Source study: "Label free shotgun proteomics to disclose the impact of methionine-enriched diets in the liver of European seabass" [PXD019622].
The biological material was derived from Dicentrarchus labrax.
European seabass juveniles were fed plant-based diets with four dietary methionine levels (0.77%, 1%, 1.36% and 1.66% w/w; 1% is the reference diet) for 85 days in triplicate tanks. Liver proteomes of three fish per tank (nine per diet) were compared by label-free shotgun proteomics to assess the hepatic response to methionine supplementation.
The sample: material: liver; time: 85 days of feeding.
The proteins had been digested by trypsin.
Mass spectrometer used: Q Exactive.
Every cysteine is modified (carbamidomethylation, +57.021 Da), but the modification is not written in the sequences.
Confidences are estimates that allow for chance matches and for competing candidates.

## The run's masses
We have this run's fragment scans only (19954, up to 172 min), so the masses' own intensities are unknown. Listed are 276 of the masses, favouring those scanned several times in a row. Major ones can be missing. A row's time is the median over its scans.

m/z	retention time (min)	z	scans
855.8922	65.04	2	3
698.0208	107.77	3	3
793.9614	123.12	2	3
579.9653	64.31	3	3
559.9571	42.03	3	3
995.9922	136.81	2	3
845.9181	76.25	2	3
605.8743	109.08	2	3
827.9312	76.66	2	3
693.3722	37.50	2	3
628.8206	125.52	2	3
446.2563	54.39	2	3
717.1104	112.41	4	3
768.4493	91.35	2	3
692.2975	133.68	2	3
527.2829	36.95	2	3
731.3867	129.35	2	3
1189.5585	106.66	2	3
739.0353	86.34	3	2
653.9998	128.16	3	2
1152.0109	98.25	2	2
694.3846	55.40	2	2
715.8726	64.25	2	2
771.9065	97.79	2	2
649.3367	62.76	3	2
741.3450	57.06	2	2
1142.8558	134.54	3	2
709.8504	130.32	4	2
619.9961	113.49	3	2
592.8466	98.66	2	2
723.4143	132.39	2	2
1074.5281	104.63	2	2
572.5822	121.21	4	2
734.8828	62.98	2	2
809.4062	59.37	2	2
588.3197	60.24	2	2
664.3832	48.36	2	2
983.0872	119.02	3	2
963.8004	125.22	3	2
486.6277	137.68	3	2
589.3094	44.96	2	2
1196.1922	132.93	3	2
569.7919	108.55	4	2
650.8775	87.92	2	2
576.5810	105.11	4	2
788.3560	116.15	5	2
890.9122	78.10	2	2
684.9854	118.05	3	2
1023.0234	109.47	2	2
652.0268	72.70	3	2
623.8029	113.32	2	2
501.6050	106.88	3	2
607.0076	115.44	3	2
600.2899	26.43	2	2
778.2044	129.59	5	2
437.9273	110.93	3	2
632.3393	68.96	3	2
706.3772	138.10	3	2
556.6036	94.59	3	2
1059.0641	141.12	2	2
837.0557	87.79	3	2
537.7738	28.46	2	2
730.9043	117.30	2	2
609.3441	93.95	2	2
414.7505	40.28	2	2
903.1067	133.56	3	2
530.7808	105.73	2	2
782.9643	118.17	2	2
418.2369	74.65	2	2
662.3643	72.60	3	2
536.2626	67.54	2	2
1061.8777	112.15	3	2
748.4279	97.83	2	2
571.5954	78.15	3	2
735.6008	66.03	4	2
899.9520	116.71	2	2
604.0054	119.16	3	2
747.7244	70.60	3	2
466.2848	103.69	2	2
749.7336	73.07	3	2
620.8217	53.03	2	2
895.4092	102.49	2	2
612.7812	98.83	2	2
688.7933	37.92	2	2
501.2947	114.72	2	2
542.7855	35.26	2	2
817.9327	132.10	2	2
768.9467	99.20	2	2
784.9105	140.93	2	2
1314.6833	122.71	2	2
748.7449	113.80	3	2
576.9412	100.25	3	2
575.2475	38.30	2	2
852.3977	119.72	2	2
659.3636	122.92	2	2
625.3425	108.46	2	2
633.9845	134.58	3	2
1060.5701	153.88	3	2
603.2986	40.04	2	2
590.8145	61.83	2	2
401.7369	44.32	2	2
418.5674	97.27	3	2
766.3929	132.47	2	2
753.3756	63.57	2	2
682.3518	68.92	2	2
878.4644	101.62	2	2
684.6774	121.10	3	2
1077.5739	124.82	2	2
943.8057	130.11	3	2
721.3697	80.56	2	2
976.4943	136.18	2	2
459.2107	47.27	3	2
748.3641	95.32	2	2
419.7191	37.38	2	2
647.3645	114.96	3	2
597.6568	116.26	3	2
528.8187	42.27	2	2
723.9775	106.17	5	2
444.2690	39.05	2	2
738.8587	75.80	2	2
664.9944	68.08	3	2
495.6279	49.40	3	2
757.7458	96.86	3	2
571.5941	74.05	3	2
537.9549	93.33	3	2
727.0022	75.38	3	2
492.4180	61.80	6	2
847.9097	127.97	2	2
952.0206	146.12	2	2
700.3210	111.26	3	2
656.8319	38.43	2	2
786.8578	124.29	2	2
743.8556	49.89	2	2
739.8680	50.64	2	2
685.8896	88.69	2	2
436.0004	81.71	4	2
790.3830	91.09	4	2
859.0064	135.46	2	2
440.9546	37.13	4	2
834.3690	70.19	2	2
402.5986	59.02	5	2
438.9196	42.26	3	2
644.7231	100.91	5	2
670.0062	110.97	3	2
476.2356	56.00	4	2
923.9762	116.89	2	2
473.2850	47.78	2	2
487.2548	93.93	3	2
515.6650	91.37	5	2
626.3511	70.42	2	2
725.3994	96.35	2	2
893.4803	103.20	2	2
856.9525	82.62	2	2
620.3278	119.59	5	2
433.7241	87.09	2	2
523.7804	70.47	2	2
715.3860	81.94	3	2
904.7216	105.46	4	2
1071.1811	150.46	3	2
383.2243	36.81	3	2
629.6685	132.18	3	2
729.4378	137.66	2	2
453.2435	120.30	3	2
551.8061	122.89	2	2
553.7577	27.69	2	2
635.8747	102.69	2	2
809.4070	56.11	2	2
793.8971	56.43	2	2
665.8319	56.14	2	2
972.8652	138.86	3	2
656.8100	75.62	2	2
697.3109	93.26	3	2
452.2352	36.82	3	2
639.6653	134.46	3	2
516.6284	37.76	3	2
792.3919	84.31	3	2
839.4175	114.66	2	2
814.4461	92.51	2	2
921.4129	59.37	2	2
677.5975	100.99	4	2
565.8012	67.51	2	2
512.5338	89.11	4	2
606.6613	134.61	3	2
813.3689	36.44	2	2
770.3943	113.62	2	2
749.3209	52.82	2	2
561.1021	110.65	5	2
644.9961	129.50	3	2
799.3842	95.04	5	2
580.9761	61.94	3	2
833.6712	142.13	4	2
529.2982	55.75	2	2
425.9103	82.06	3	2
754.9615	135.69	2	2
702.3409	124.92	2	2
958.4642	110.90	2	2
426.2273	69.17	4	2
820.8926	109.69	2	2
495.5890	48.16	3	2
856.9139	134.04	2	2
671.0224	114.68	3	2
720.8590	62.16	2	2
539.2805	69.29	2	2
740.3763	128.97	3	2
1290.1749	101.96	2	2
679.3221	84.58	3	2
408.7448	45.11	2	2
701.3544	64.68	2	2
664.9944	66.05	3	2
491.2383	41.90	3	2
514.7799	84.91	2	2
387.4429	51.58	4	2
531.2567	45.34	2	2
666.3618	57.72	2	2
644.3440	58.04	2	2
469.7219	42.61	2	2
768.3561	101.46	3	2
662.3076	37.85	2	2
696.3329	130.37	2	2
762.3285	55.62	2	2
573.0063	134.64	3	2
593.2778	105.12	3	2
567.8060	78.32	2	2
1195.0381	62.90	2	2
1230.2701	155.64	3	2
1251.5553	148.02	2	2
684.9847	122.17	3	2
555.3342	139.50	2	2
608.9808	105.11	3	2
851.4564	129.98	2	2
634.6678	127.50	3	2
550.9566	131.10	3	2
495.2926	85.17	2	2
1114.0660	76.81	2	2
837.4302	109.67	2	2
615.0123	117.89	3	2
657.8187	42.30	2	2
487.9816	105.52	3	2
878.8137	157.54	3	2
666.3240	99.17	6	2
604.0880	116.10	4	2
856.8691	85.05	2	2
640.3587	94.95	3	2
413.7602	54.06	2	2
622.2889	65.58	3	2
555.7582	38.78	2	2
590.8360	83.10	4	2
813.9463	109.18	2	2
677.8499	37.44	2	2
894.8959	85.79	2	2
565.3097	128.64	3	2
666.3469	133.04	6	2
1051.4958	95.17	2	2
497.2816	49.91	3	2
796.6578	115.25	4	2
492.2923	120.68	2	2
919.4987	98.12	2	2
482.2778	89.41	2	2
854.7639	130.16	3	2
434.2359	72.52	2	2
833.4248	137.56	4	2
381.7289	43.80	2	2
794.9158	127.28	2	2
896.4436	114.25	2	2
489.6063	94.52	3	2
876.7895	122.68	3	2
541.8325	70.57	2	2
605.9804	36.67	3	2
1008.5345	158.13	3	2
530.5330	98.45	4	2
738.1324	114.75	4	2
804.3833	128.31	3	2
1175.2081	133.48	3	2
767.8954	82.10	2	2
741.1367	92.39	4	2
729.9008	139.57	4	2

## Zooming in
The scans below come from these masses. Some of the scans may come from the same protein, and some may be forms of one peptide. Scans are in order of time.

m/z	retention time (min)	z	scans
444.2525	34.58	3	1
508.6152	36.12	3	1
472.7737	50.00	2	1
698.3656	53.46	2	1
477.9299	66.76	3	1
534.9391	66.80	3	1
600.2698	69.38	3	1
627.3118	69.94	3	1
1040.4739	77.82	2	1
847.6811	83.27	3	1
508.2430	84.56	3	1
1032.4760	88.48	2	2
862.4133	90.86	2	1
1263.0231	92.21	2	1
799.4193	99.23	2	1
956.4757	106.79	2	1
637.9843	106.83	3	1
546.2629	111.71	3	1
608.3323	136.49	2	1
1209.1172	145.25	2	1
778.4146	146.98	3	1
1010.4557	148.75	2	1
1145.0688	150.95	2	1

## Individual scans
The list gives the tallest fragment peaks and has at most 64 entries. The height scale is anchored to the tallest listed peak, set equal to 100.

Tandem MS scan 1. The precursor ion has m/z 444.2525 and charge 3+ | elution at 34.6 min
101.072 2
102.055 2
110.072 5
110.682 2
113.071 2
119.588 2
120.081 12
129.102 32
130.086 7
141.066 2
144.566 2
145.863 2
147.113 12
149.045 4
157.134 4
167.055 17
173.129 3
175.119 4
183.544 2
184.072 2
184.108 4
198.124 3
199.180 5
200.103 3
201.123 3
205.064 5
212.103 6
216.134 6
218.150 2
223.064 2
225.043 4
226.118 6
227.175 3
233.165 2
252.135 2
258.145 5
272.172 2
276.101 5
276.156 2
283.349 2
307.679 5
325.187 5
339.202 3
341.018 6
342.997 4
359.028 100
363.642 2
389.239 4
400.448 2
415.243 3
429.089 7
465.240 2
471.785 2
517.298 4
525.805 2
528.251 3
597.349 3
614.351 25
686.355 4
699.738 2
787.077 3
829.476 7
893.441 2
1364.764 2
Leading candidate: M(ox)GALISKPQLEK
Conf.: high
From: Aldehyde dehydrogenase 9 family, member A1a, tandem duplicate 2 (LOC127350611, A0A8P4JYZ5)
Fragment ions:
* 147.113 = y1
* 276.156 = y2
* 389.239 = y3
* 517.298 = y4
* 614.351 = y5
* 307.679 = y5++
* 829.476 = y7
* 415.243 = y7++
* 471.785 = y8++
* 205.064 = b2
* 276.101 = b3
* 129.102 = y1-H2O
* 130.086 = y1-NH3
* 258.145 = y2-H2O
* 141.066 = b2-CH4SO
* 212.103 = b3-CH4SO
* 325.187 = b4-CH4SO
* 339.202 = internal-PQL
* 101.072 = immonium Q
* 102.055 = immonium E

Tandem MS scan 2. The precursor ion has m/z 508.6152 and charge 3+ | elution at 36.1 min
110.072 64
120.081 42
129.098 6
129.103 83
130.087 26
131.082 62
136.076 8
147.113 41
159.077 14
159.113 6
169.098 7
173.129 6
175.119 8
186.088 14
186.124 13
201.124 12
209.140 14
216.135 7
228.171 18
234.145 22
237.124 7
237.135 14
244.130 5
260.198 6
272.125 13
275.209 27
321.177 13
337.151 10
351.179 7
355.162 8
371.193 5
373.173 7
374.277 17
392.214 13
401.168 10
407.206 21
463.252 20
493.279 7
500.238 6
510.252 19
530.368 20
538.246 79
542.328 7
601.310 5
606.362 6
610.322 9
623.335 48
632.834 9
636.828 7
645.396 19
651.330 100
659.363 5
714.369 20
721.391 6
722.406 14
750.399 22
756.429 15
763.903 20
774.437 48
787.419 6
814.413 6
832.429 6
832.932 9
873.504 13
Leading candidate: RYSMLVEDGVVKK
Conf.: high
From: Peroxiredoxin-5 (A0A8K2A5E9)
Fragment ions:
* 147.113 = y1
* 275.209 = y2
* 374.277 = y3
* 530.368 = y5
* 645.396 = y6
* 774.437 = y7
* 873.504 = y8
* 407.206 = b3
* 538.246 = b4
* 651.330 = b5
* 750.399 = b6
* 129.103 = y1-H2O
* 130.087 = y1-NH3
* 756.429 = y7-H2O
* 510.252 = a4
* 623.335 = a5
* 722.406 = a6
* 272.125 = internal-DGV
* 371.193 = internal-DGVV
* 401.168 = internal-VEDG
* 136.076 = immonium Y

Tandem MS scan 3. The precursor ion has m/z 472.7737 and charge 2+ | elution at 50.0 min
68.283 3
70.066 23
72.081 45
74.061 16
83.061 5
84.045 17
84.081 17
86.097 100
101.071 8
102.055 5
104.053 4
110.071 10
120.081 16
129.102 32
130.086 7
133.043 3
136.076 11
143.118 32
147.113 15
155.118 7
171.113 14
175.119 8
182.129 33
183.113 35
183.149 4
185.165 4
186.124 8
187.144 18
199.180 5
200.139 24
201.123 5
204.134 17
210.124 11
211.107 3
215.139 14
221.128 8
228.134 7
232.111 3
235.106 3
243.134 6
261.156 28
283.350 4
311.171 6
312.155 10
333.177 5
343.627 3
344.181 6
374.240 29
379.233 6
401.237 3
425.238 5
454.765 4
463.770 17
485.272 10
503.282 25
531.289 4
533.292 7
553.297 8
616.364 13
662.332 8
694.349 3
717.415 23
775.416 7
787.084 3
Leading candidate: QVTLELGGK
Conf.: high
From: Aldehyde dehydrogenase 9 family, member A1a, tandem duplicate 2 (LOC127350611, A0A8P4JYZ5)
Fragment ions:
* 147.113 = y1
* 204.134 = y2
* 261.156 = y3
* 374.240 = y4
* 503.282 = y5
* 616.364 = y6
* 717.415 = y7
* 228.134 = b2
* 129.102 = y1-H2O
* 130.086 = y1-NH3
* 186.124 = y2-H2O
* 485.272 = y5-H2O
* 210.124 = b2-H2O
* 211.107 = b2-NH3
* 311.171 = b3-H2O
* 312.155 = b3-NH3
* 425.238 = b4-NH3
* 553.297 = b5-H2O
* 101.071 = a1
* 200.139 = a2
* 463.770 = precursor-H2O++
* 143.118 = internal-LG-CO
* 171.113 = internal-LG
* 183.113 = internal-VT-H2O
* 187.144 = internal-TL-CO
* 201.123 = internal-VT
* 215.139 = internal-TL
* 243.134 = internal-LE
* 344.181 = internal-TLE
* 72.081 = immonium V
* 74.061 = immonium T
* 84.045 = immonium E-H2O
* 84.081 = immonium K-NH3
* 86.097 = immonium L/I
* 102.055 = immonium E

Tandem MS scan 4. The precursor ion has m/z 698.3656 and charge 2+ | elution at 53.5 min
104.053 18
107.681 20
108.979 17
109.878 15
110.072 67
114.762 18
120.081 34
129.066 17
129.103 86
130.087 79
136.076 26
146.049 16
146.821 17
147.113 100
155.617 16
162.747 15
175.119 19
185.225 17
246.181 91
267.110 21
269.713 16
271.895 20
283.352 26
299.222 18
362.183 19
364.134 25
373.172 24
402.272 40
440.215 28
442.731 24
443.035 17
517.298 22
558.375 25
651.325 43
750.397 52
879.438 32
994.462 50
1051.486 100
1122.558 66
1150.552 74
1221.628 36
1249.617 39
Compared with scan 2, the neutral mass is about 128.11 Da lighter. The peaks in common include that scan's b5, b6 and y1. Shifted by that mass: that scan's y5 to 402.272 (y4 here), y6 to 517.298 (y5 here).
Leading candidate: RYSMLVEDGVVK
Conf.: high
From: Peroxiredoxin-5 (A0A8K2A5E9)
Fragment ions:
* 147.113 = y1
* 246.181 = y2
* 402.272 = y4
* 517.298 = y5
* 651.325 = b5
* 750.397 = b6
* 879.438 = b7
* 440.215 = b7++
* 994.462 = b8
* 1051.486 = b9
* 1150.552 = b10
* 1249.617 = b11
* 129.103 = y1-H2O
* 130.087 = y1-NH3
* 1221.628 = y11-H2O
* 1122.558 = a10
* 104.053 = immonium M
* 136.076 = immonium Y

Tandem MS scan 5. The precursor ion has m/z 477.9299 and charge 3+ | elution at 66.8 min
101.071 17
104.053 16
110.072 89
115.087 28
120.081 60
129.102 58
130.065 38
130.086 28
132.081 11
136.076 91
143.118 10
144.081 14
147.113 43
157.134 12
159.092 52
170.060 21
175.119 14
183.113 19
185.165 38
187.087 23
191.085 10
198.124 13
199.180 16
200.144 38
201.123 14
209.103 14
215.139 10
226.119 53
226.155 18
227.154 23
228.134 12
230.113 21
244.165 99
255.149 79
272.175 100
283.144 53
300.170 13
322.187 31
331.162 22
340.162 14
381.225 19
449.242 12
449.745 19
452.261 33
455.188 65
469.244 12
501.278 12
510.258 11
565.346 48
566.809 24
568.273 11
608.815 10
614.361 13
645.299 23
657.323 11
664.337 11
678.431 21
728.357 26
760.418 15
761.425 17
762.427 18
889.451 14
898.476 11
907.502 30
Leading candidate: WLPQNDLLAHPK
Conf.: high
From: UDP-glucuronosyltransferase (LOC127365858, A0A8C4HYC9)
Fragment ions:
* 147.113 = y1
* 244.165 = y2
* 381.225 = y3
* 452.261 = y4
* 565.346 = y5
* 678.431 = y6
* 907.502 = y8
* 566.809 = y10++
* 300.170 = b2
* 129.102 = y1-H2O
* 130.086 = y1-NH3
* 226.155 = y2-H2O
* 272.175 = a2
* 322.187 = internal-LAH
* 340.162 = internal-PQN
* 455.188 = internal-PQND
* 568.273 = internal-PQNDL
* 101.071 = immonium Q
* 110.072 = immonium H
* 159.092 = immonium W

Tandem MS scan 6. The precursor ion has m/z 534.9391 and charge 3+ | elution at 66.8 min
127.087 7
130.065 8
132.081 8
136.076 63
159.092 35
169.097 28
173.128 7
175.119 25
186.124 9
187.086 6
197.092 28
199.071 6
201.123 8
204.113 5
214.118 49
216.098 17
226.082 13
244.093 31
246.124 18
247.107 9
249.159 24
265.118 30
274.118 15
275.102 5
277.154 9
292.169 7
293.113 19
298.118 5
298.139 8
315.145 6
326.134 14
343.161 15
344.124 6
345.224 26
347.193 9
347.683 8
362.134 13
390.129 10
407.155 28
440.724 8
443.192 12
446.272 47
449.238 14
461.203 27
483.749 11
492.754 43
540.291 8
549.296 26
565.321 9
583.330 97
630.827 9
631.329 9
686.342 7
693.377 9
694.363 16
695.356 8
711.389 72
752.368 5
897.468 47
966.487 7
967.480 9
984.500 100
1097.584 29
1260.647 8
Leading candidate: VNEYLSWQHTGLR
Conf.: high
From: glutathione transferase (gstt1b, A0A8P4KIW5)
Fragment ions:
* 175.119 = y1
* 345.224 = y3
* 446.272 = y4
* 583.330 = y5
* 292.169 = y5++
* 711.389 = y6
* 897.468 = y7
* 449.238 = y7++
* 984.500 = y8
* 492.754 = y8++
* 1097.584 = y9
* 549.296 = y9++
* 1260.647 = y10
* 630.827 = y10++
* 752.368 = y12++
* 214.118 = b2
* 343.161 = b3
* 565.321 = y5-H2O
* 693.377 = y6-H2O
* 694.363 = y6-NH3
* 347.193 = y6-H2O++
* 347.683 = y6-NH3++
* 440.724 = y7-NH3++
* 966.487 = y8-H2O
* 967.480 = y8-NH3
* 483.749 = y8-H2O++
* 540.291 = y9-H2O++
* 686.342 = y11-H2O++
* 197.092 = b2-NH3
* 326.134 = b3-NH3
* 186.124 = a2
* 173.128 = internal-LS-CO
* 201.123 = internal-LS
* 216.098 = internal-NE-CO
* 226.082 = internal-NE-H2O
* 244.093 = internal-NE
* 246.124 = internal-SW-CO
* 249.159 = internal-YL-CO
* 265.118 = internal-EY-CO
* 274.118 = internal-SW
* 275.102 = internal-EY-H2O
* 277.154 = internal-YL
* 293.113 = internal-EY
* 315.145 = internal-WQ
* 407.155 = internal-NEY
* 136.076 = immonium Y
* 159.092 = immonium W
* 631.329 = y10++ iso1

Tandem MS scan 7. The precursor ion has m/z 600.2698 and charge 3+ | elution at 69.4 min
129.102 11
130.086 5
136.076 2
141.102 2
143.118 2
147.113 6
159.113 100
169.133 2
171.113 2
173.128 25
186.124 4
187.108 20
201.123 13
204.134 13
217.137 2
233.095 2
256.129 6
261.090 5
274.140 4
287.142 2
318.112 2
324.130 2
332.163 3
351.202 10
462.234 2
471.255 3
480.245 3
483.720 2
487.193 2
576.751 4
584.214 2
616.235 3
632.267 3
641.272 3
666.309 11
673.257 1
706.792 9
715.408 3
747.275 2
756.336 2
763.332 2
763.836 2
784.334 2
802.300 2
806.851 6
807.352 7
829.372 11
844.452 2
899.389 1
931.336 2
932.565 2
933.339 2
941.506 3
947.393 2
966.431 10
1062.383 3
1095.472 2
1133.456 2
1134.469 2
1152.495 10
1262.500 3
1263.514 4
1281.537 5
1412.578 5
Leading candidate: SVSLMEGEHYGEEFGK
Conf.: high
From: glutathione transferase (gstt1b, A0A8P4KIW5)
Fragment ions:
* 147.113 = y1
* 204.134 = y2
* 351.202 = y3
* 480.245 = y4
* 666.309 = y6
* 829.372 = y7
* 966.431 = y8
* 483.720 = y8++
* 1095.472 = y9
* 1152.495 = y10
* 576.751 = y10++
* 1281.537 = y11
* 641.272 = y11++
* 1412.578 = y12
* 706.792 = y12++
* 763.332 = y13++
* 806.851 = y14++
* 187.108 = b2
* 274.140 = b3
* 129.102 = y1-H2O
* 130.086 = y1-NH3
* 186.124 = y2-H2O
* 462.234 = y4-H2O
* 632.267 = y11-H2O++
* 256.129 = b3-H2O
* 159.113 = a2
* 173.128 = internal-SL-CO
* 201.123 = internal-SL
* 233.095 = internal-ME-CO
* 261.090 = internal-ME
* 318.112 = internal-MEG
* 324.130 = internal-GEH
* 332.163 = internal-SLM
* 487.193 = internal-GEHY
* 136.076 = immonium Y
* 763.836 = y13++ iso1
* 807.352 = y14++ iso1

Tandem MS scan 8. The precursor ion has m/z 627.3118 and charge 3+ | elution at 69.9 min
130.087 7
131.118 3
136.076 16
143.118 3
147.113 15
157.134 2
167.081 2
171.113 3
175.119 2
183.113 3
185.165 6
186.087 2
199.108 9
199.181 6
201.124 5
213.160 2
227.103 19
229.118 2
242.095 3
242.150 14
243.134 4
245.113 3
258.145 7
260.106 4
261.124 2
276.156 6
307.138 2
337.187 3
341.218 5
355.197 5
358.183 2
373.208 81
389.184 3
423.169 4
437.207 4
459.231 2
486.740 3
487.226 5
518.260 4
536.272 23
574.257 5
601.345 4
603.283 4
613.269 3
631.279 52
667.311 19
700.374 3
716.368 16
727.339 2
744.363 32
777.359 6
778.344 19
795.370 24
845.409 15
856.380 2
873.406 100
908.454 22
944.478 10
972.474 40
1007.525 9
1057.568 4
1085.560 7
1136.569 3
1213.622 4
Leading candidate: RSNESGLEVIQMYPEK
Conf.: high
From: Apoptosis-inducing factor 1, mitochondrial (aifm1, A0A8C4I295)
Fragment ions:
* 147.113 = y1
* 276.156 = y2
* 373.208 = y3
* 536.272 = y4
* 667.311 = y5
* 795.370 = y6
* 908.454 = y7
* 1007.525 = y8
* 1136.569 = y9
* 358.183 = b3
* 487.226 = b4
* 574.257 = b5
* 631.279 = b6
* 744.363 = b7
* 873.406 = b8
* 437.207 = b8++
* 972.474 = b9
* 486.740 = b9++
* 1085.560 = b10
* 1213.622 = b11
* 130.087 = y1-NH3
* 258.145 = y2-H2O
* 355.197 = y3-H2O
* 518.260 = y4-H2O
* 777.359 = y6-H2O
* 778.344 = y6-NH3
* 389.184 = y6-H2O++
* 613.269 = b6-H2O
* 307.138 = b6-H2O++
* 727.339 = b7-NH3
* 856.380 = b8-NH3
* 459.231 = a4
* 603.283 = a6
* 716.368 = a7
* 845.409 = a8
* 944.478 = a9
* 1057.568 = a10
* 143.118 = internal-GL-CO
* 171.113 = internal-GL
* 185.165 = internal-VI-CO
* 199.108 = internal-PE-CO
* 201.124 = internal-EV-CO
* 213.160 = internal-VI
* 227.103 = internal-PE
* 229.118 = internal-EV
* 242.150 = internal-IQ
* 243.134 = internal-LE
* 260.106 = internal-QM
* 261.124 = internal-YP
* 341.218 = internal-VIQ
* 423.169 = internal-QMY
* 136.076 = immonium Y

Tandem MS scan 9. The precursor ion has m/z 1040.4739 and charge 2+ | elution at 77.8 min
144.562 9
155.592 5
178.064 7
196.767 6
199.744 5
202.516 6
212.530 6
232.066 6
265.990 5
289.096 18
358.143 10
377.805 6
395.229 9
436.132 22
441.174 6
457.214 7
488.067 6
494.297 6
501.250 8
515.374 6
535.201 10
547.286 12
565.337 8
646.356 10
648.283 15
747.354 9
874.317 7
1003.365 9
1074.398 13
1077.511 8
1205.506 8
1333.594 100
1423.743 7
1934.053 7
Leading candidate: VLCQM(ox)VPCGSEEVDEAIK
Conf.: low
From: Aldehyde dehydrogenase 9 family, member A1a, tandem duplicate 2 (LOC127350611, A0A8P4JYZ5), if the peptide is right
Fragment ions:
* 1333.594 = y12
* 501.250 = b4
* 648.283 = b5
* 747.354 = b6
* 436.132 = internal-CQM(ox)
* 535.201 = internal-CQM(ox)V

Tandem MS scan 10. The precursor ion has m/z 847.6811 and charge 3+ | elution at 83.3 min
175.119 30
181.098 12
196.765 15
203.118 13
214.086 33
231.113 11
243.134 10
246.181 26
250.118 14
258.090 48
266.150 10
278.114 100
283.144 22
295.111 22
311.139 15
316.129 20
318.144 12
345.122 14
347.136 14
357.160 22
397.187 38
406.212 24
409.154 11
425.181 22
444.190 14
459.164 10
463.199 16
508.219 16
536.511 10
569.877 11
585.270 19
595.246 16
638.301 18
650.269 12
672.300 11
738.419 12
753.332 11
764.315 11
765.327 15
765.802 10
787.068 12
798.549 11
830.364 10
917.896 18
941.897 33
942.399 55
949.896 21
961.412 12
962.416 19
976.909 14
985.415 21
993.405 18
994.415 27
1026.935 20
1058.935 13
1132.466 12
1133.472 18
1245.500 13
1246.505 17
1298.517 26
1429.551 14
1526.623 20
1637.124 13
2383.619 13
Leading candidate: GGYFM(ox)SPCVLDNCRDDMTCVK
Conf.: high
From: Aldehyde dehydrogenase 9 family, member A1a, tandem duplicate 2 (LOC127350611, A0A8P4JYZ5)
Fragment ions:
* 246.181 = y2
* 406.212 = y3
* 638.301 = y5
* 753.332 = y6
* 1298.517 = y10
* 1526.623 = y12
* 941.897 = y15++
* 985.415 = y16++
* 1058.935 = y17++
* 1132.466 = y18++
* 278.114 = b3
* 425.181 = b4
* 311.139 = y5-NH3++
* 976.909 = y16-NH3++
* 1026.935 = y17-CH4SO++
* 508.219 = b5-CH4SO
* 595.246 = b6-CH4SO
* 250.118 = a3
* 397.187 = a4
* 345.122 = internal-SPC
* 357.160 = internal-PCV
* 444.190 = internal-SPCV
* 585.270 = internal-PCVLD
* 942.399 = y15++ iso1

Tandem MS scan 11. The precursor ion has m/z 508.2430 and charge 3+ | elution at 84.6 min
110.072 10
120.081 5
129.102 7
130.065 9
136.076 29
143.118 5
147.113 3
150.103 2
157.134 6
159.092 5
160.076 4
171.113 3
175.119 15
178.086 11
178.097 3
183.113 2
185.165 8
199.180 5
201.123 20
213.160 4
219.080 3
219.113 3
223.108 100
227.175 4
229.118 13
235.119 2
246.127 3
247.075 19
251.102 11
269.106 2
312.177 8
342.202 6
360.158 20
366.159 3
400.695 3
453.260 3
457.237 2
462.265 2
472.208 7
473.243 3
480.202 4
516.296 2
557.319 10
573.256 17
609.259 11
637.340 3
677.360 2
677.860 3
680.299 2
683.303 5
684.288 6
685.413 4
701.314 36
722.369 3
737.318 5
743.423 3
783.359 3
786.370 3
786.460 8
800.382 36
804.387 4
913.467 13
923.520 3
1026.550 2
Leading candidate: SYMDLLVQTCHR
Conf.: high
From: malate synthase (A0A8C4DS55)
Fragment ions:
* 175.119 = y1
* 312.177 = y2
* 472.208 = y3
* 573.256 = y4
* 701.314 = y5
* 800.382 = y6
* 400.695 = y6++
* 913.467 = y7
* 457.237 = y7++
* 1026.550 = y8
* 251.102 = b2
* 683.303 = y5-H2O
* 684.288 = y5-NH3
* 783.359 = y6-NH3
* 223.108 = a2
* 185.165 = internal-LV-CO
* 199.180 = internal-LL-CO
* 201.123 = internal-DL-CO
* 213.160 = internal-LV
* 219.080 = internal-MD-CO
* 227.175 = internal-LL
* 229.118 = internal-DL
* 247.075 = internal-MD
* 342.202 = internal-DLL
* 360.158 = internal-MDL
* 473.243 = internal-MDLL
* 110.072 = immonium H
* 136.076 = immonium Y

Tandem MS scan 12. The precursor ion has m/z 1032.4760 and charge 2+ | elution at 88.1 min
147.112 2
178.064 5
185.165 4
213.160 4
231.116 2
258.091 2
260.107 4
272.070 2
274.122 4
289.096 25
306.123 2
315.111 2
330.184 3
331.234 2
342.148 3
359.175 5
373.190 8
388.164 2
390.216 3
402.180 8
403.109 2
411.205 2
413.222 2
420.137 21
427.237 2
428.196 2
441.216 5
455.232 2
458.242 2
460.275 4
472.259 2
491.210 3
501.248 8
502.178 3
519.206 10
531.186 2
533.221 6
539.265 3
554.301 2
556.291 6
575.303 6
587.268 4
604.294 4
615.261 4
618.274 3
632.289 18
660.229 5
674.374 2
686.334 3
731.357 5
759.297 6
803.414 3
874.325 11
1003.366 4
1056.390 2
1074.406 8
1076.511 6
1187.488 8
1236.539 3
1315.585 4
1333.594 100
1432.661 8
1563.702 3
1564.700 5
Leading candidate: VLCQMVPCGSEEVDEAIK
Conf.: high
From: Aldehyde dehydrogenase 9 family, member A1a, tandem duplicate 2 (LOC127350611, A0A8P4JYZ5)
Fragment ions:
* 147.112 = y1
* 331.234 = y3
* 460.275 = y4
* 575.303 = y5
* 674.374 = y6
* 803.414 = y7
* 1076.511 = y10
* 1236.539 = y11
* 1333.594 = y12
* 1432.661 = y13
* 1563.702 = y14
* 213.160 = b2
* 373.190 = b3
* 501.248 = b4
* 632.289 = b5
* 731.357 = b6
* 1315.585 = y12-H2O
* 615.261 = b5-NH3
* 185.165 = a2
* 604.294 = a5
* 231.116 = internal-MV
* 258.091 = internal-PC
* 260.107 = internal-QM
* 274.122 = internal-LC
* 289.096 = internal-CQ
* 315.111 = internal-PCG
* 359.175 = internal-QMV
* 402.180 = internal-LCQ
* 420.137 = internal-CQM
* 519.206 = internal-CQMV
* 531.186 = internal-PCGSE
* 533.221 = internal-LCQM
* 660.229 = internal-PCGSEE
* 1564.700 = y14 iso1

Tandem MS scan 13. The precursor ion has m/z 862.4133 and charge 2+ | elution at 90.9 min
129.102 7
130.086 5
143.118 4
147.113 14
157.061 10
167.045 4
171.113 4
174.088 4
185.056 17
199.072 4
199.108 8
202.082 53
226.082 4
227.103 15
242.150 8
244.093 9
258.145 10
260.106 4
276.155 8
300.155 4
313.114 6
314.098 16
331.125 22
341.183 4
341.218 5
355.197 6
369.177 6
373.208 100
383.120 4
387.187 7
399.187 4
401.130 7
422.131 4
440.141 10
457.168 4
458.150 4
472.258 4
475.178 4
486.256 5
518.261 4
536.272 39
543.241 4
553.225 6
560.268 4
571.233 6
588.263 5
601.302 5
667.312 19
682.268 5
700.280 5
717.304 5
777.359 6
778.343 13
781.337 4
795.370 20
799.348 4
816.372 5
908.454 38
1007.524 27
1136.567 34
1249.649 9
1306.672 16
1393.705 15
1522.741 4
Relative to scan 8, this peptide measures about 156.10 Da lighter. Shared peaks include scan 8's y2, y3, y4, y5, y6, y7, y8 and y9. Shifted by that mass: that scan's b3 to 202.082 (b2 here), b4 to 331.125 (b3 here), b6 to 475.178 (b5 here), b7 to 588.263 (b6 here), b8 to 717.304 (b7 here).
Leading candidate: SNESGLEVIQMYPEK
Conf.: high
From: Apoptosis-inducing factor 1, mitochondrial (aifm1, A0A8C4I295)
Fragment ions:
* 147.113 = y1
* 276.155 = y2
* 373.208 = y3
* 536.272 = y4
* 667.312 = y5
* 795.370 = y6
* 908.454 = y7
* 1007.524 = y8
* 1136.567 = y9
* 1249.649 = y10
* 1306.672 = y11
* 1393.705 = y12
* 1522.741 = y13
* 202.082 = b2
* 331.125 = b3
* 475.178 = b5
* 588.263 = b6
* 717.304 = b7
* 816.372 = b8
* 129.102 = y1-H2O
* 130.086 = y1-NH3
* 258.145 = y2-H2O
* 355.197 = y3-H2O
* 518.261 = y4-H2O
* 777.359 = y6-H2O
* 778.343 = y6-NH3
* 560.268 = y9-NH3++
* 185.056 = b2-NH3
* 313.114 = b3-H2O
* 314.098 = b3-NH3
* 401.130 = b4-NH3
* 457.168 = b5-H2O
* 458.150 = b5-NH3
* 571.233 = b6-NH3
* 700.280 = b7-NH3
* 799.348 = b8-NH3
* 174.088 = a2
* 143.118 = internal-GL-CO
* 171.113 = internal-GL
* 199.108 = internal-PE-CO
* 226.082 = internal-NE-H2O
* 227.103 = internal-PE
* 242.150 = internal-IQ
* 244.093 = internal-NE
* 260.106 = internal-QM
* 300.155 = internal-GLE
* 341.218 = internal-VIQ
* 387.187 = internal-ESGL
* 472.258 = internal-VIQM

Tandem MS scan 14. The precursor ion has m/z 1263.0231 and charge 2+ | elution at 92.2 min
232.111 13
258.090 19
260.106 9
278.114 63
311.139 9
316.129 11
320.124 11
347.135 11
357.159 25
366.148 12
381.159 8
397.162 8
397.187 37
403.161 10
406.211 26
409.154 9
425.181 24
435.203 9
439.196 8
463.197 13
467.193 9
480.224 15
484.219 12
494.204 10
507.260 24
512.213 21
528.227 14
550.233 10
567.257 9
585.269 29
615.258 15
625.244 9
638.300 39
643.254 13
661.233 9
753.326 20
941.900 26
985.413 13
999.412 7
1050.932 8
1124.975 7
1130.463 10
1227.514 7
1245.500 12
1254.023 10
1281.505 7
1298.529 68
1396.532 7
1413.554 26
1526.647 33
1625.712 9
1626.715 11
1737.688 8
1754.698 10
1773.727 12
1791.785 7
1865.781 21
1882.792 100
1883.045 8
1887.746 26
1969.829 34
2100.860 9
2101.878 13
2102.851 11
Relative to scan 10, this peptide measures about 15.99 Da lighter. Recurring here: that scan's b4, y3, y5, y6, y10, y12, y15++ and y16++. Shifted by that mass, divided by the ion's charge: that scan's y17++ to 1050.932.
Leading candidate: GGYFMSPCVLDNCRDDMTCVK
Conf.: high
From: Aldehyde dehydrogenase 9 family, member A1a, tandem duplicate 2 (LOC127350611, A0A8P4JYZ5)
Fragment ions:
* 406.211 = y3
* 507.260 = y4
* 638.300 = y5
* 753.326 = y6
* 1298.529 = y10
* 1413.554 = y11
* 1526.647 = y12
* 1625.712 = y13
* 1882.792 = y15
* 941.900 = y15++
* 1969.829 = y16
* 985.413 = y16++
* 2100.860 = y17
* 1050.932 = y17++
* 278.114 = b3
* 425.181 = b4
* 643.254 = b6
* 999.412 = b9
* 1227.514 = b11
* 1887.746 = b16
* 1281.505 = y10-NH3
* 1396.532 = y11-NH3
* 1865.781 = y15-NH3
* 260.106 = b3-H2O
* 625.244 = b6-H2O
* 1754.698 = b15-H2O
* 397.187 = a4
* 615.258 = a6
* 1254.023 = precursor-H2O++
* 258.090 = internal-PC
* 311.139 = internal-YF
* 357.159 = internal-PCV
* 366.148 = internal-FMS
* 463.197 = internal-FMSP
* 585.269 = internal-PCVLD
* 1626.715 = y13 iso1
* 2101.878 = y17 iso1

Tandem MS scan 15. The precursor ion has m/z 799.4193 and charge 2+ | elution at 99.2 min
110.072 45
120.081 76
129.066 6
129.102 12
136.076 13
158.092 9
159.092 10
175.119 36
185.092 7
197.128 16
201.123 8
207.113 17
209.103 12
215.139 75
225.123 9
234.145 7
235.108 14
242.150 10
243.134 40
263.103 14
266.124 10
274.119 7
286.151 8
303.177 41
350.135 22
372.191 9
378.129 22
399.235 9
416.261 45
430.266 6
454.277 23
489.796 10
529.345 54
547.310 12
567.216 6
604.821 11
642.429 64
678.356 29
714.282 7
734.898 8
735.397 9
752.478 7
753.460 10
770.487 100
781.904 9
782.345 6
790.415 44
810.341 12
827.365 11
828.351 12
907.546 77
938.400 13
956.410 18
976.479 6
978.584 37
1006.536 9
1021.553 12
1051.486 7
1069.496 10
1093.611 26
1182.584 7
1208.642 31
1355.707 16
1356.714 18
Leading candidate: ELFDDAHQIILGAR
Conf.: high
From: glutathione transferase (gstt1b, A0A8P4KIW5)
Fragment ions:
* 175.119 = y1
* 303.177 = y3
* 416.261 = y4
* 529.345 = y5
* 642.429 = y6
* 770.487 = y7
* 907.546 = y8
* 454.277 = y8++
* 978.584 = y9
* 489.796 = y9++
* 1093.611 = y10
* 547.310 = y10++
* 1208.642 = y11
* 604.821 = y11++
* 1355.707 = y12
* 678.356 = y12++
* 734.898 = y13++
* 243.134 = b2
* 828.351 = b7
* 956.410 = b8
* 1069.496 = b9
* 1182.584 = b10
* 158.092 = y1-NH3
* 286.151 = y3-NH3
* 399.235 = y4-NH3
* 753.460 = y7-NH3
* 225.123 = b2-H2O
* 372.191 = b3-H2O
* 810.341 = b7-H2O
* 938.400 = b8-H2O
* 1051.486 = b9-H2O
* 215.139 = a2
* 790.415 = precursor-H2O++
* 129.066 = internal-GA
* 209.103 = internal-AH
* 235.108 = internal-FD-CO
* 242.150 = internal-QI
* 263.103 = internal-FD
* 266.124 = internal-HQ
* 378.129 = internal-FDD
* 110.072 = immonium H
* 120.081 = immonium F
* 735.397 = y13++ iso1
* 1356.714 = y12 iso1

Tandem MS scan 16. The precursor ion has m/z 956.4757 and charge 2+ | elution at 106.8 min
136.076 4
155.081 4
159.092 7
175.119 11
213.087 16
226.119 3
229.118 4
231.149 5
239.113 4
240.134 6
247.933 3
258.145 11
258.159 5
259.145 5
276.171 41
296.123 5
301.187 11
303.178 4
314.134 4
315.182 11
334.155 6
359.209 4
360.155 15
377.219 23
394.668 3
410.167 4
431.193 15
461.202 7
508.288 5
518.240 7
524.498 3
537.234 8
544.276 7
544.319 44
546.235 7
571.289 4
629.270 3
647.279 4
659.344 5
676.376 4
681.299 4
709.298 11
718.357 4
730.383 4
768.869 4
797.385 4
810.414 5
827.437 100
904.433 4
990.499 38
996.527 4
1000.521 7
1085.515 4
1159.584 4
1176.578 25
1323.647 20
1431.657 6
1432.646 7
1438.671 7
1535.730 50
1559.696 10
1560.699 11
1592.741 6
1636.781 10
Leading candidate: FKTPDFWYPADLQQR
Conf.: high
From: glutathione transferase (gstt1b, A0A8P4KIW5)
Fragment ions:
* 175.119 = y1
* 303.178 = y2
* 544.319 = y4
* 659.344 = y5
* 730.383 = y6
* 827.437 = y7
* 990.499 = y8
* 1176.578 = y9
* 1323.647 = y10
* 1438.671 = y11
* 1535.730 = y12
* 1636.781 = y13
* 276.171 = b2
* 377.219 = b3
* 1085.515 = b8
* 810.414 = y7-NH3
* 258.159 = b2-H2O
* 259.145 = b2-NH3
* 359.209 = b3-H2O
* 571.289 = b5-H2O
* 718.357 = b6-H2O
* 904.433 = b7-H2O
* 1592.741 = b13-NH3
* 213.087 = internal-PD
* 229.118 = internal-DL
* 296.123 = internal-TPD-H2O
* 314.134 = internal-TPD
* 334.155 = internal-FW
* 360.155 = internal-PDF
* 461.202 = internal-TPDF
* 518.240 = internal-WYPA
* 546.235 = internal-PDFW
* 709.298 = internal-PDFWY
* 136.076 = immonium Y
* 159.092 = immonium W

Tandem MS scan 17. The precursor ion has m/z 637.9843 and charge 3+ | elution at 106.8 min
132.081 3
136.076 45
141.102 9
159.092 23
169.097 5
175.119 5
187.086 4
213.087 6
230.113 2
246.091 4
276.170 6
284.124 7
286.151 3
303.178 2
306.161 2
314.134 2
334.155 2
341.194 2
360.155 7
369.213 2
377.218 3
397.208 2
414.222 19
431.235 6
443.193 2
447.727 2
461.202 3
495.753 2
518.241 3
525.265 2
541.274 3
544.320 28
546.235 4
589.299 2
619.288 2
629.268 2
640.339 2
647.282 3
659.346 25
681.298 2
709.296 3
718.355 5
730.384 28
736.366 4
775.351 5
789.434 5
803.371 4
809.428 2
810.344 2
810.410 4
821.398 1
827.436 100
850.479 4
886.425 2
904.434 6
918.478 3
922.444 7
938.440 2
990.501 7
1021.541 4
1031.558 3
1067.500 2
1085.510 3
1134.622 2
The same neutral mass as scan 16, in a different charge state and at about the same time. Recurring here: scan 16's b8, y1, y2, y4, y5, y6, y7 and y8.
Leading candidate: FKTPDFWYPADLQQR
Conf.: high
From: glutathione transferase (gstt1b, A0A8P4KIW5)
Fragment ions:
* 175.119 = y1
* 303.178 = y2
* 431.235 = y3
* 544.320 = y4
* 659.346 = y5
* 730.384 = y6
* 827.436 = y7
* 414.222 = y7++
* 990.501 = y8
* 495.753 = y8++
* 276.170 = b2
* 377.218 = b3
* 589.299 = b5
* 736.366 = b6
* 922.444 = b7
* 1085.510 = b8
* 286.151 = y2-NH3
* 809.428 = y7-H2O
* 810.410 = y7-NH3
* 718.355 = b6-H2O
* 904.434 = b7-H2O
* 1067.500 = b8-H2O
* 141.102 = internal-PA-CO
* 169.097 = internal-PA
* 213.087 = internal-PD
* 284.124 = internal-PAD
* 306.161 = internal-FW-CO
* 314.134 = internal-TPD
* 334.155 = internal-FW
* 360.155 = internal-PDF
* 397.208 = internal-PADL
* 461.202 = internal-TPDF
* 518.241 = internal-WYPA
* 525.265 = internal-PADLQ
* 546.235 = internal-PDFW
* 709.296 = internal-PDFWY
* 136.076 = immonium Y
* 159.092 = immonium W
Likely also present: HFATFGNLSTSAAILGNPLVAEHGK [z=4] - y3 341.194, y5 541.274, y6 640.339, b7 775.351, y8 850.479, y10 1021.541, y11 1134.622

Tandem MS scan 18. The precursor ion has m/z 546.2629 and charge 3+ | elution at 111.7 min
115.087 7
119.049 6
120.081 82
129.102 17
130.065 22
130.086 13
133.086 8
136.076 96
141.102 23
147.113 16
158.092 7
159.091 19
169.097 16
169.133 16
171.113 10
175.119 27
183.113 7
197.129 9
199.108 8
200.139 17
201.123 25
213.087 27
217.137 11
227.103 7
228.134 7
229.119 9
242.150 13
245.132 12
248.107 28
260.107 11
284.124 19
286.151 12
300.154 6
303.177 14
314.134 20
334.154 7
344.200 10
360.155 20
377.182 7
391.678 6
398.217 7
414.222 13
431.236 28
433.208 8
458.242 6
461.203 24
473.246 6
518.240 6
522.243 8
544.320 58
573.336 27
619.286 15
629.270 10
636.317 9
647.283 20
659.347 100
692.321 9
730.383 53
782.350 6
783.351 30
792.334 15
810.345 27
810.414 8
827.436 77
Compared with scan 17, the neutral mass is about 275.16 Da lighter. Shared peaks include scan 17's y1, y2, y3, y4, y5, y6, y7 and y7++. Shifted by that mass: scan 17's b5 to 314.134 (b3 here), b6 to 461.203 (b4 here), b7 to 647.283 (b5 here), b8 to 810.345 (b6 here).
Leading candidate: TPDFWYPADLQQR
Conf.: high
From: glutathione transferase (gstt1b, A0A8P4KIW5)
Fragment ions:
* 175.119 = y1
* 303.177 = y2
* 431.236 = y3
* 544.320 = y4
* 659.347 = y5
* 730.383 = y6
* 827.436 = y7
* 414.222 = y7++
* 199.108 = b2
* 314.134 = b3
* 461.203 = b4
* 647.283 = b5
* 810.345 = b6
* 158.092 = y1-NH3
* 286.151 = y2-NH3
* 810.414 = y7-NH3
* 629.270 = b5-H2O
* 792.334 = b6-H2O
* 171.113 = a2
* 433.208 = a4
* 619.286 = a5
* 782.350 = a6
* 141.102 = internal-PA-CO
* 169.097 = internal-PA
* 201.123 = internal-DL-CO
* 213.087 = internal-PD
* 229.119 = internal-DL
* 242.150 = internal-LQ
* 284.124 = internal-PAD
* 300.154 = internal-ADL
* 334.154 = internal-FW
* 360.155 = internal-PDF
* 518.240 = internal-WYPA
* 120.081 = immonium F
* 136.076 = immonium Y
* 159.091 = immonium W

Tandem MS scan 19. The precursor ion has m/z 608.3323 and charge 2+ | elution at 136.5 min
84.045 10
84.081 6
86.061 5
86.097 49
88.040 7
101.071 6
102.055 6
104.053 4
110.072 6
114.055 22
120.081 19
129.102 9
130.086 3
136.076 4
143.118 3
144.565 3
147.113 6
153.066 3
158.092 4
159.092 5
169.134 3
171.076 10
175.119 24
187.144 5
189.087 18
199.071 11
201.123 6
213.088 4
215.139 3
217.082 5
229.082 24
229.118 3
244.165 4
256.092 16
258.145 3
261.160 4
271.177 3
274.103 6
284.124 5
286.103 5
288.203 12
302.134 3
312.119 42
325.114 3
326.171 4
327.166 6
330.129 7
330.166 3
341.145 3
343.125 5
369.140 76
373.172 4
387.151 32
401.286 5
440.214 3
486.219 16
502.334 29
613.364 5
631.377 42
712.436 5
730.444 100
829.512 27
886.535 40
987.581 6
Leading candidate: (ac)-ADTGVVETLLR
Conf.: high
From: Phenylalanine--tRNA ligase alpha subunit (farsa, A0A8C4HAG0)
Fragment ions:
* 175.119 = y1
* 288.203 = y2
* 401.286 = y3
* 502.334 = y4
* 631.377 = y5
* 730.444 = y6
* 829.512 = y7
* 886.535 = y8
* 987.581 = y9
* 114.055 = b1
* 229.082 = b2
* 330.129 = b3
* 387.151 = b4
* 486.219 = b5
* 158.092 = y1-NH3
* 271.177 = y2-NH3
* 613.364 = y5-H2O
* 712.436 = y6-H2O
* 312.119 = b3-H2O
* 369.140 = b4-H2O
* 86.061 = a1
* 302.134 = a3
* 187.144 = internal-TL-CO
* 189.087 = internal-DT-CO
* 199.071 = internal-DT-H2O
* 201.123 = internal-VE-CO
* 215.139 = internal-TL
* 217.082 = internal-DT
* 229.118 = internal-VE
* 256.092 = internal-DTG-H2O
* 258.145 = internal-TGV
* 274.103 = internal-DTG
* 330.166 = internal-VET
* 373.172 = internal-DTGV
* 84.045 = immonium E-H2O
* 86.097 = immonium L/I
* 88.040 = immonium D
* 102.055 = immonium E

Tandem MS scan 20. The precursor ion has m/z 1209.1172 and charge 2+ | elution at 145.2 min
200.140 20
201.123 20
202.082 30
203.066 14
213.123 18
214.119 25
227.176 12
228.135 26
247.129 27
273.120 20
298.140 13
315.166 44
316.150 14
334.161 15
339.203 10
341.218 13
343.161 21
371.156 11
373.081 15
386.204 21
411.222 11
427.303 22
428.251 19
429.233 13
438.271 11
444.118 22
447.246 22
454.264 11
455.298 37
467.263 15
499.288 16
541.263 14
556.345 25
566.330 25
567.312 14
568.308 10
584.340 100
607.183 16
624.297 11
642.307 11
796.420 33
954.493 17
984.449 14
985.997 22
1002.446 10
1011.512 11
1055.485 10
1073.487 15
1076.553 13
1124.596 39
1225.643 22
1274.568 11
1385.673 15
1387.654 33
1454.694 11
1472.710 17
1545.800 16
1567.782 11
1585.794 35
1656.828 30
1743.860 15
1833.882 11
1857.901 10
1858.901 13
Leading candidate: KINVEPDGTGLTCSLASNILSDL
Conf.: high
From: Peroxiredoxin-5 (A0A8K2A5E9)
Fragment ions:
* 247.129 = y2
* 334.161 = y3
* 447.246 = y4
* 1833.882 = y18
* 455.298 = b4
* 584.340 = b5
* 796.420 = b7
* 954.493 = b9
* 1011.512 = b10
* 1124.596 = b11
* 1225.643 = b12
* 1385.673 = b13
* 1472.710 = b14
* 1585.794 = b15
* 1656.828 = b16
* 1743.860 = b17
* 1857.901 = b18
* 985.997 = b19++
* 316.150 = y3-H2O
* 429.233 = y4-H2O
* 339.203 = b3-NH3
* 438.271 = b4-NH3
* 566.330 = b5-H2O
* 567.312 = b5-NH3
* 1454.694 = b14-H2O
* 1567.782 = b15-H2O
* 427.303 = a4
* 556.345 = a5
* 200.140 = internal-IN-CO
* 201.123 = internal-SL
* 202.082 = internal-SN
* 203.066 = internal-SD
* 214.119 = internal-NV
* 227.176 = internal-IL
* 228.135 = internal-IN
* 273.120 = internal-ASN
* 315.166 = internal-SNI
* 341.218 = internal-NIL
* 343.161 = internal-NVE
* 371.156 = internal-PDGT
* 386.204 = internal-LASN
* 428.251 = internal-SNIL
* 541.263 = internal-PDGTGL
* 1858.901 = b18 iso1

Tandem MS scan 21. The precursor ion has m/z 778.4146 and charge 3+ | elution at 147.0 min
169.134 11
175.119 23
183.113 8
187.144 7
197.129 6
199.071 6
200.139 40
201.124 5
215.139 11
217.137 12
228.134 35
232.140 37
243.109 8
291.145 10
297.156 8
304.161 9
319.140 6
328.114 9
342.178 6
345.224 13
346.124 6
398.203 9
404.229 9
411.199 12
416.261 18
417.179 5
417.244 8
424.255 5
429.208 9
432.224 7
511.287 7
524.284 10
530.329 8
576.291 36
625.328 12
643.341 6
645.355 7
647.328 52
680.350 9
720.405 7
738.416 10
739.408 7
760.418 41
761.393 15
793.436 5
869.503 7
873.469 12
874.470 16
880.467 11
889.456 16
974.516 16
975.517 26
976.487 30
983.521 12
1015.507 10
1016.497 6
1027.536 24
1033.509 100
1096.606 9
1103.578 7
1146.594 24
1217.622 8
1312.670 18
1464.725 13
Leading candidate: NINSITIIGGGFLGSELACALGR
Conf.: high
From: Apoptosis-inducing factor 1, mitochondrial (aifm1, A0A8C4I295)
Fragment ions:
* 175.119 = y1
* 232.140 = y2
* 345.224 = y3
* 416.261 = y4
* 576.291 = y5
* 647.328 = y6
* 760.418 = y7
* 889.456 = y8
* 976.487 = y9
* 1033.509 = y10
* 1146.594 = y11
* 1464.725 = y15
* 228.134 = b2
* 342.178 = b3
* 429.208 = b4
* 643.341 = b6
* 869.503 = b8
* 1015.507 = y10-H2O
* 411.199 = b4-H2O
* 524.284 = b5-H2O
* 625.328 = b6-H2O
* 738.416 = b7-H2O
* 200.139 = a2
* 183.113 = internal-SI-H2O
* 187.144 = internal-IT-CO
* 197.129 = internal-IT-H2O
* 201.124 = internal-SI
* 215.139 = internal-IT
* 319.140 = internal-GGGF

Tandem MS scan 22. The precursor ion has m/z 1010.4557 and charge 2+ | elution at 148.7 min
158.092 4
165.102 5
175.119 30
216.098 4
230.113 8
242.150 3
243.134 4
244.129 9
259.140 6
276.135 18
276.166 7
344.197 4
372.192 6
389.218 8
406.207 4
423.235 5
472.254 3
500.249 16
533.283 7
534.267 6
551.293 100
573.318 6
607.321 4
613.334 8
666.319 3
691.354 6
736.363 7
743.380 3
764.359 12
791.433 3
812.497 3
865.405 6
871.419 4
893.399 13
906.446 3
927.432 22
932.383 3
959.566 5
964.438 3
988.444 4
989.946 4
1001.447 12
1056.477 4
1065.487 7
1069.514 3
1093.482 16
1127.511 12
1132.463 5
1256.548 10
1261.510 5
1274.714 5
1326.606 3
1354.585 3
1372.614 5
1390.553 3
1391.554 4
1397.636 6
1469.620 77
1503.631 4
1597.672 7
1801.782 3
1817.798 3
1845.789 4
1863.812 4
Leading candidate: none found

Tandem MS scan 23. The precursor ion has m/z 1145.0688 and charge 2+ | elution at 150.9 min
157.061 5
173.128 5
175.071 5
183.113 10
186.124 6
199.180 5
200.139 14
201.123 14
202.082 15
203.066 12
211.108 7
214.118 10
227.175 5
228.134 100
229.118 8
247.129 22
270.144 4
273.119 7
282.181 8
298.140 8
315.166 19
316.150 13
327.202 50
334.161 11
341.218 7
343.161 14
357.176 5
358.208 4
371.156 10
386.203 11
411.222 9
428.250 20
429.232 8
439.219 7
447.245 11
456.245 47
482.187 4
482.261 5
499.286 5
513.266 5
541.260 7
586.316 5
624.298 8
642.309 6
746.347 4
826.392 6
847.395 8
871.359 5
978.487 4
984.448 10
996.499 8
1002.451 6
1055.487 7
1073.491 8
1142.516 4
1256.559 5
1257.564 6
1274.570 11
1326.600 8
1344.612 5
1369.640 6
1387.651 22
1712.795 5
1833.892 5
Compared with scan 20, the neutral mass is about 128.10 Da lighter. Shared peaks include that scan's y2, y3, y4 and y18. Shifted by that mass: that scan's b4 to 327.202 (b3 here), b5 to 456.245 (b4 here), b9 to 826.392 (b8 here), b11 to 996.499 (b10 here), b14 to 1344.612 (b13 here).
Leading candidate: INVEPDGTGLTCSLASNILSDL
Conf.: fairly high
From: Peroxiredoxin-5 (A0A8K2A5E9)
Fragment ions:
* 247.129 = y2
* 334.161 = y3
* 447.245 = y4
* 1833.892 = y18
* 228.134 = b2
* 327.202 = b3
* 456.245 = b4
* 826.392 = b8
* 996.499 = b10
* 1344.612 = b13
* 229.118 = y2-H2O
* 316.150 = y3-H2O
* 429.232 = y4-H2O
* 211.108 = b2-NH3
* 439.219 = b4-NH3
* 978.487 = b10-H2O
* 1326.600 = b13-H2O
* 200.139 = a2
* 428.250 = a4
* 173.128 = internal-SL-CO
* 175.071 = internal-SD-CO
* 183.113 = internal-SL-H2O
* 186.124 = internal-NV-CO
* 199.180 = internal-IL-CO
* 201.123 = internal-SL
* 202.082 = internal-SN
* 203.066 = internal-SD
* 214.118 = internal-NV
* 227.175 = internal-IL
* 273.119 = internal-ASN
* 315.166 = internal-SNI
* 341.218 = internal-NIL
* 343.161 = internal-NVE
* 371.156 = internal-PDGT
* 386.203 = internal-LASN
* 541.260 = internal-PDGTGL

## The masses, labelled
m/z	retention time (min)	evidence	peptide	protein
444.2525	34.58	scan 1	M(ox)GALISKPQLEK	Aldehyde dehydrogenase 9 family, member A1a, tandem duplicate 2 (A0A8P4JYZ5)
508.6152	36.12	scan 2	RYSMLVEDGVVKK	Peroxiredoxin-5 (A0A8K2A5E9)
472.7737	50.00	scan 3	QVTLELGGK	Aldehyde dehydrogenase 9 family, member A1a, tandem duplicate 2 (A0A8P4JYZ5)
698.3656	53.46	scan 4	RYSMLVEDGVVK	Peroxiredoxin-5 (A0A8K2A5E9)
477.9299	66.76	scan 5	WLPQNDLLAHPK	UDP-glucuronosyltransferase (A0A8C4HYC9)
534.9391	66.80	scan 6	VNEYLSWQHTGLR	gstt1b
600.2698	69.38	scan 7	SVSLMEGEHYGEEFGK	gstt1b
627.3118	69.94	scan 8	RSNESGLEVIQMYPEK	aifm1
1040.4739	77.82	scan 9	VLCQM(ox)VPCGSEEVDEAIK (uncertain)	Aldehyde dehydrogenase 9 family, member A1a, tandem duplicate 2 (A0A8P4JYZ5), if the peptide is right
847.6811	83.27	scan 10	GGYFM(ox)SPCVLDNCRDDMTCVK	Aldehyde dehydrogenase 9 family, member A1a, tandem duplicate 2 (A0A8P4JYZ5)
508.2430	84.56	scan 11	SYMDLLVQTCHR	malate synthase (A0A8C4DS55)
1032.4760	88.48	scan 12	VLCQMVPCGSEEVDEAIK	Aldehyde dehydrogenase 9 family, member A1a, tandem duplicate 2 (A0A8P4JYZ5)
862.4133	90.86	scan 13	SNESGLEVIQMYPEK	aifm1
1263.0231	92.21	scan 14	GGYFMSPCVLDNCRDDMTCVK	Aldehyde dehydrogenase 9 family, member A1a, tandem duplicate 2 (A0A8P4JYZ5)
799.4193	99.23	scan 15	ELFDDAHQIILGAR	gstt1b
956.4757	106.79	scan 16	FKTPDFWYPADLQQR	gstt1b
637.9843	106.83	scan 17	FKTPDFWYPADLQQR	gstt1b
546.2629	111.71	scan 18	TPDFWYPADLQQR	gstt1b
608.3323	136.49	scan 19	(ac)-ADTGVVETLLR	farsa
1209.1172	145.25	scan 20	KINVEPDGTGLTCSLASNILSDL	Peroxiredoxin-5 (A0A8K2A5E9)
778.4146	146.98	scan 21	NINSITIIGGGFLGSELACALGR	aifm1
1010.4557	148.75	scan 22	unlabelled	-
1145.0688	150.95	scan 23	INVEPDGTGLTCSLASNILSDL	Peroxiredoxin-5 (A0A8K2A5E9)

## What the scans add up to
- Scans 1, 3, 10, 12 and 14: 4 peptides of Aldehyde dehydrogenase 9 family, member A1a, tandem duplicate 2 (LOC127350611, A0A8P4JYZ5). These scans cover residues 91-108, 302-310, 379-390 and 421-441 of its 546 residues. Scan 9 may belong here too.
- Scans 2, 4, 20 and 23: 4 peptides of Peroxiredoxin-5 (A0A8K2A5E9). These scans cover residues 156-190 of its 190 residues.
- Scans 6, 7, 15, 16, 17 and 18: 5 peptides of glutathione transferase (gstt1b, A0A8P4KIW5). These scans cover residues 32-47, 78-92, 95-107 and 205-218 of its 241 residues.
- Scans 8, 13 and 21: 3 peptides of Apoptosis-inducing factor 1, mitochondrial (aifm1, A0A8C4I295). These scans cover residues 459-497 of its 771 residues.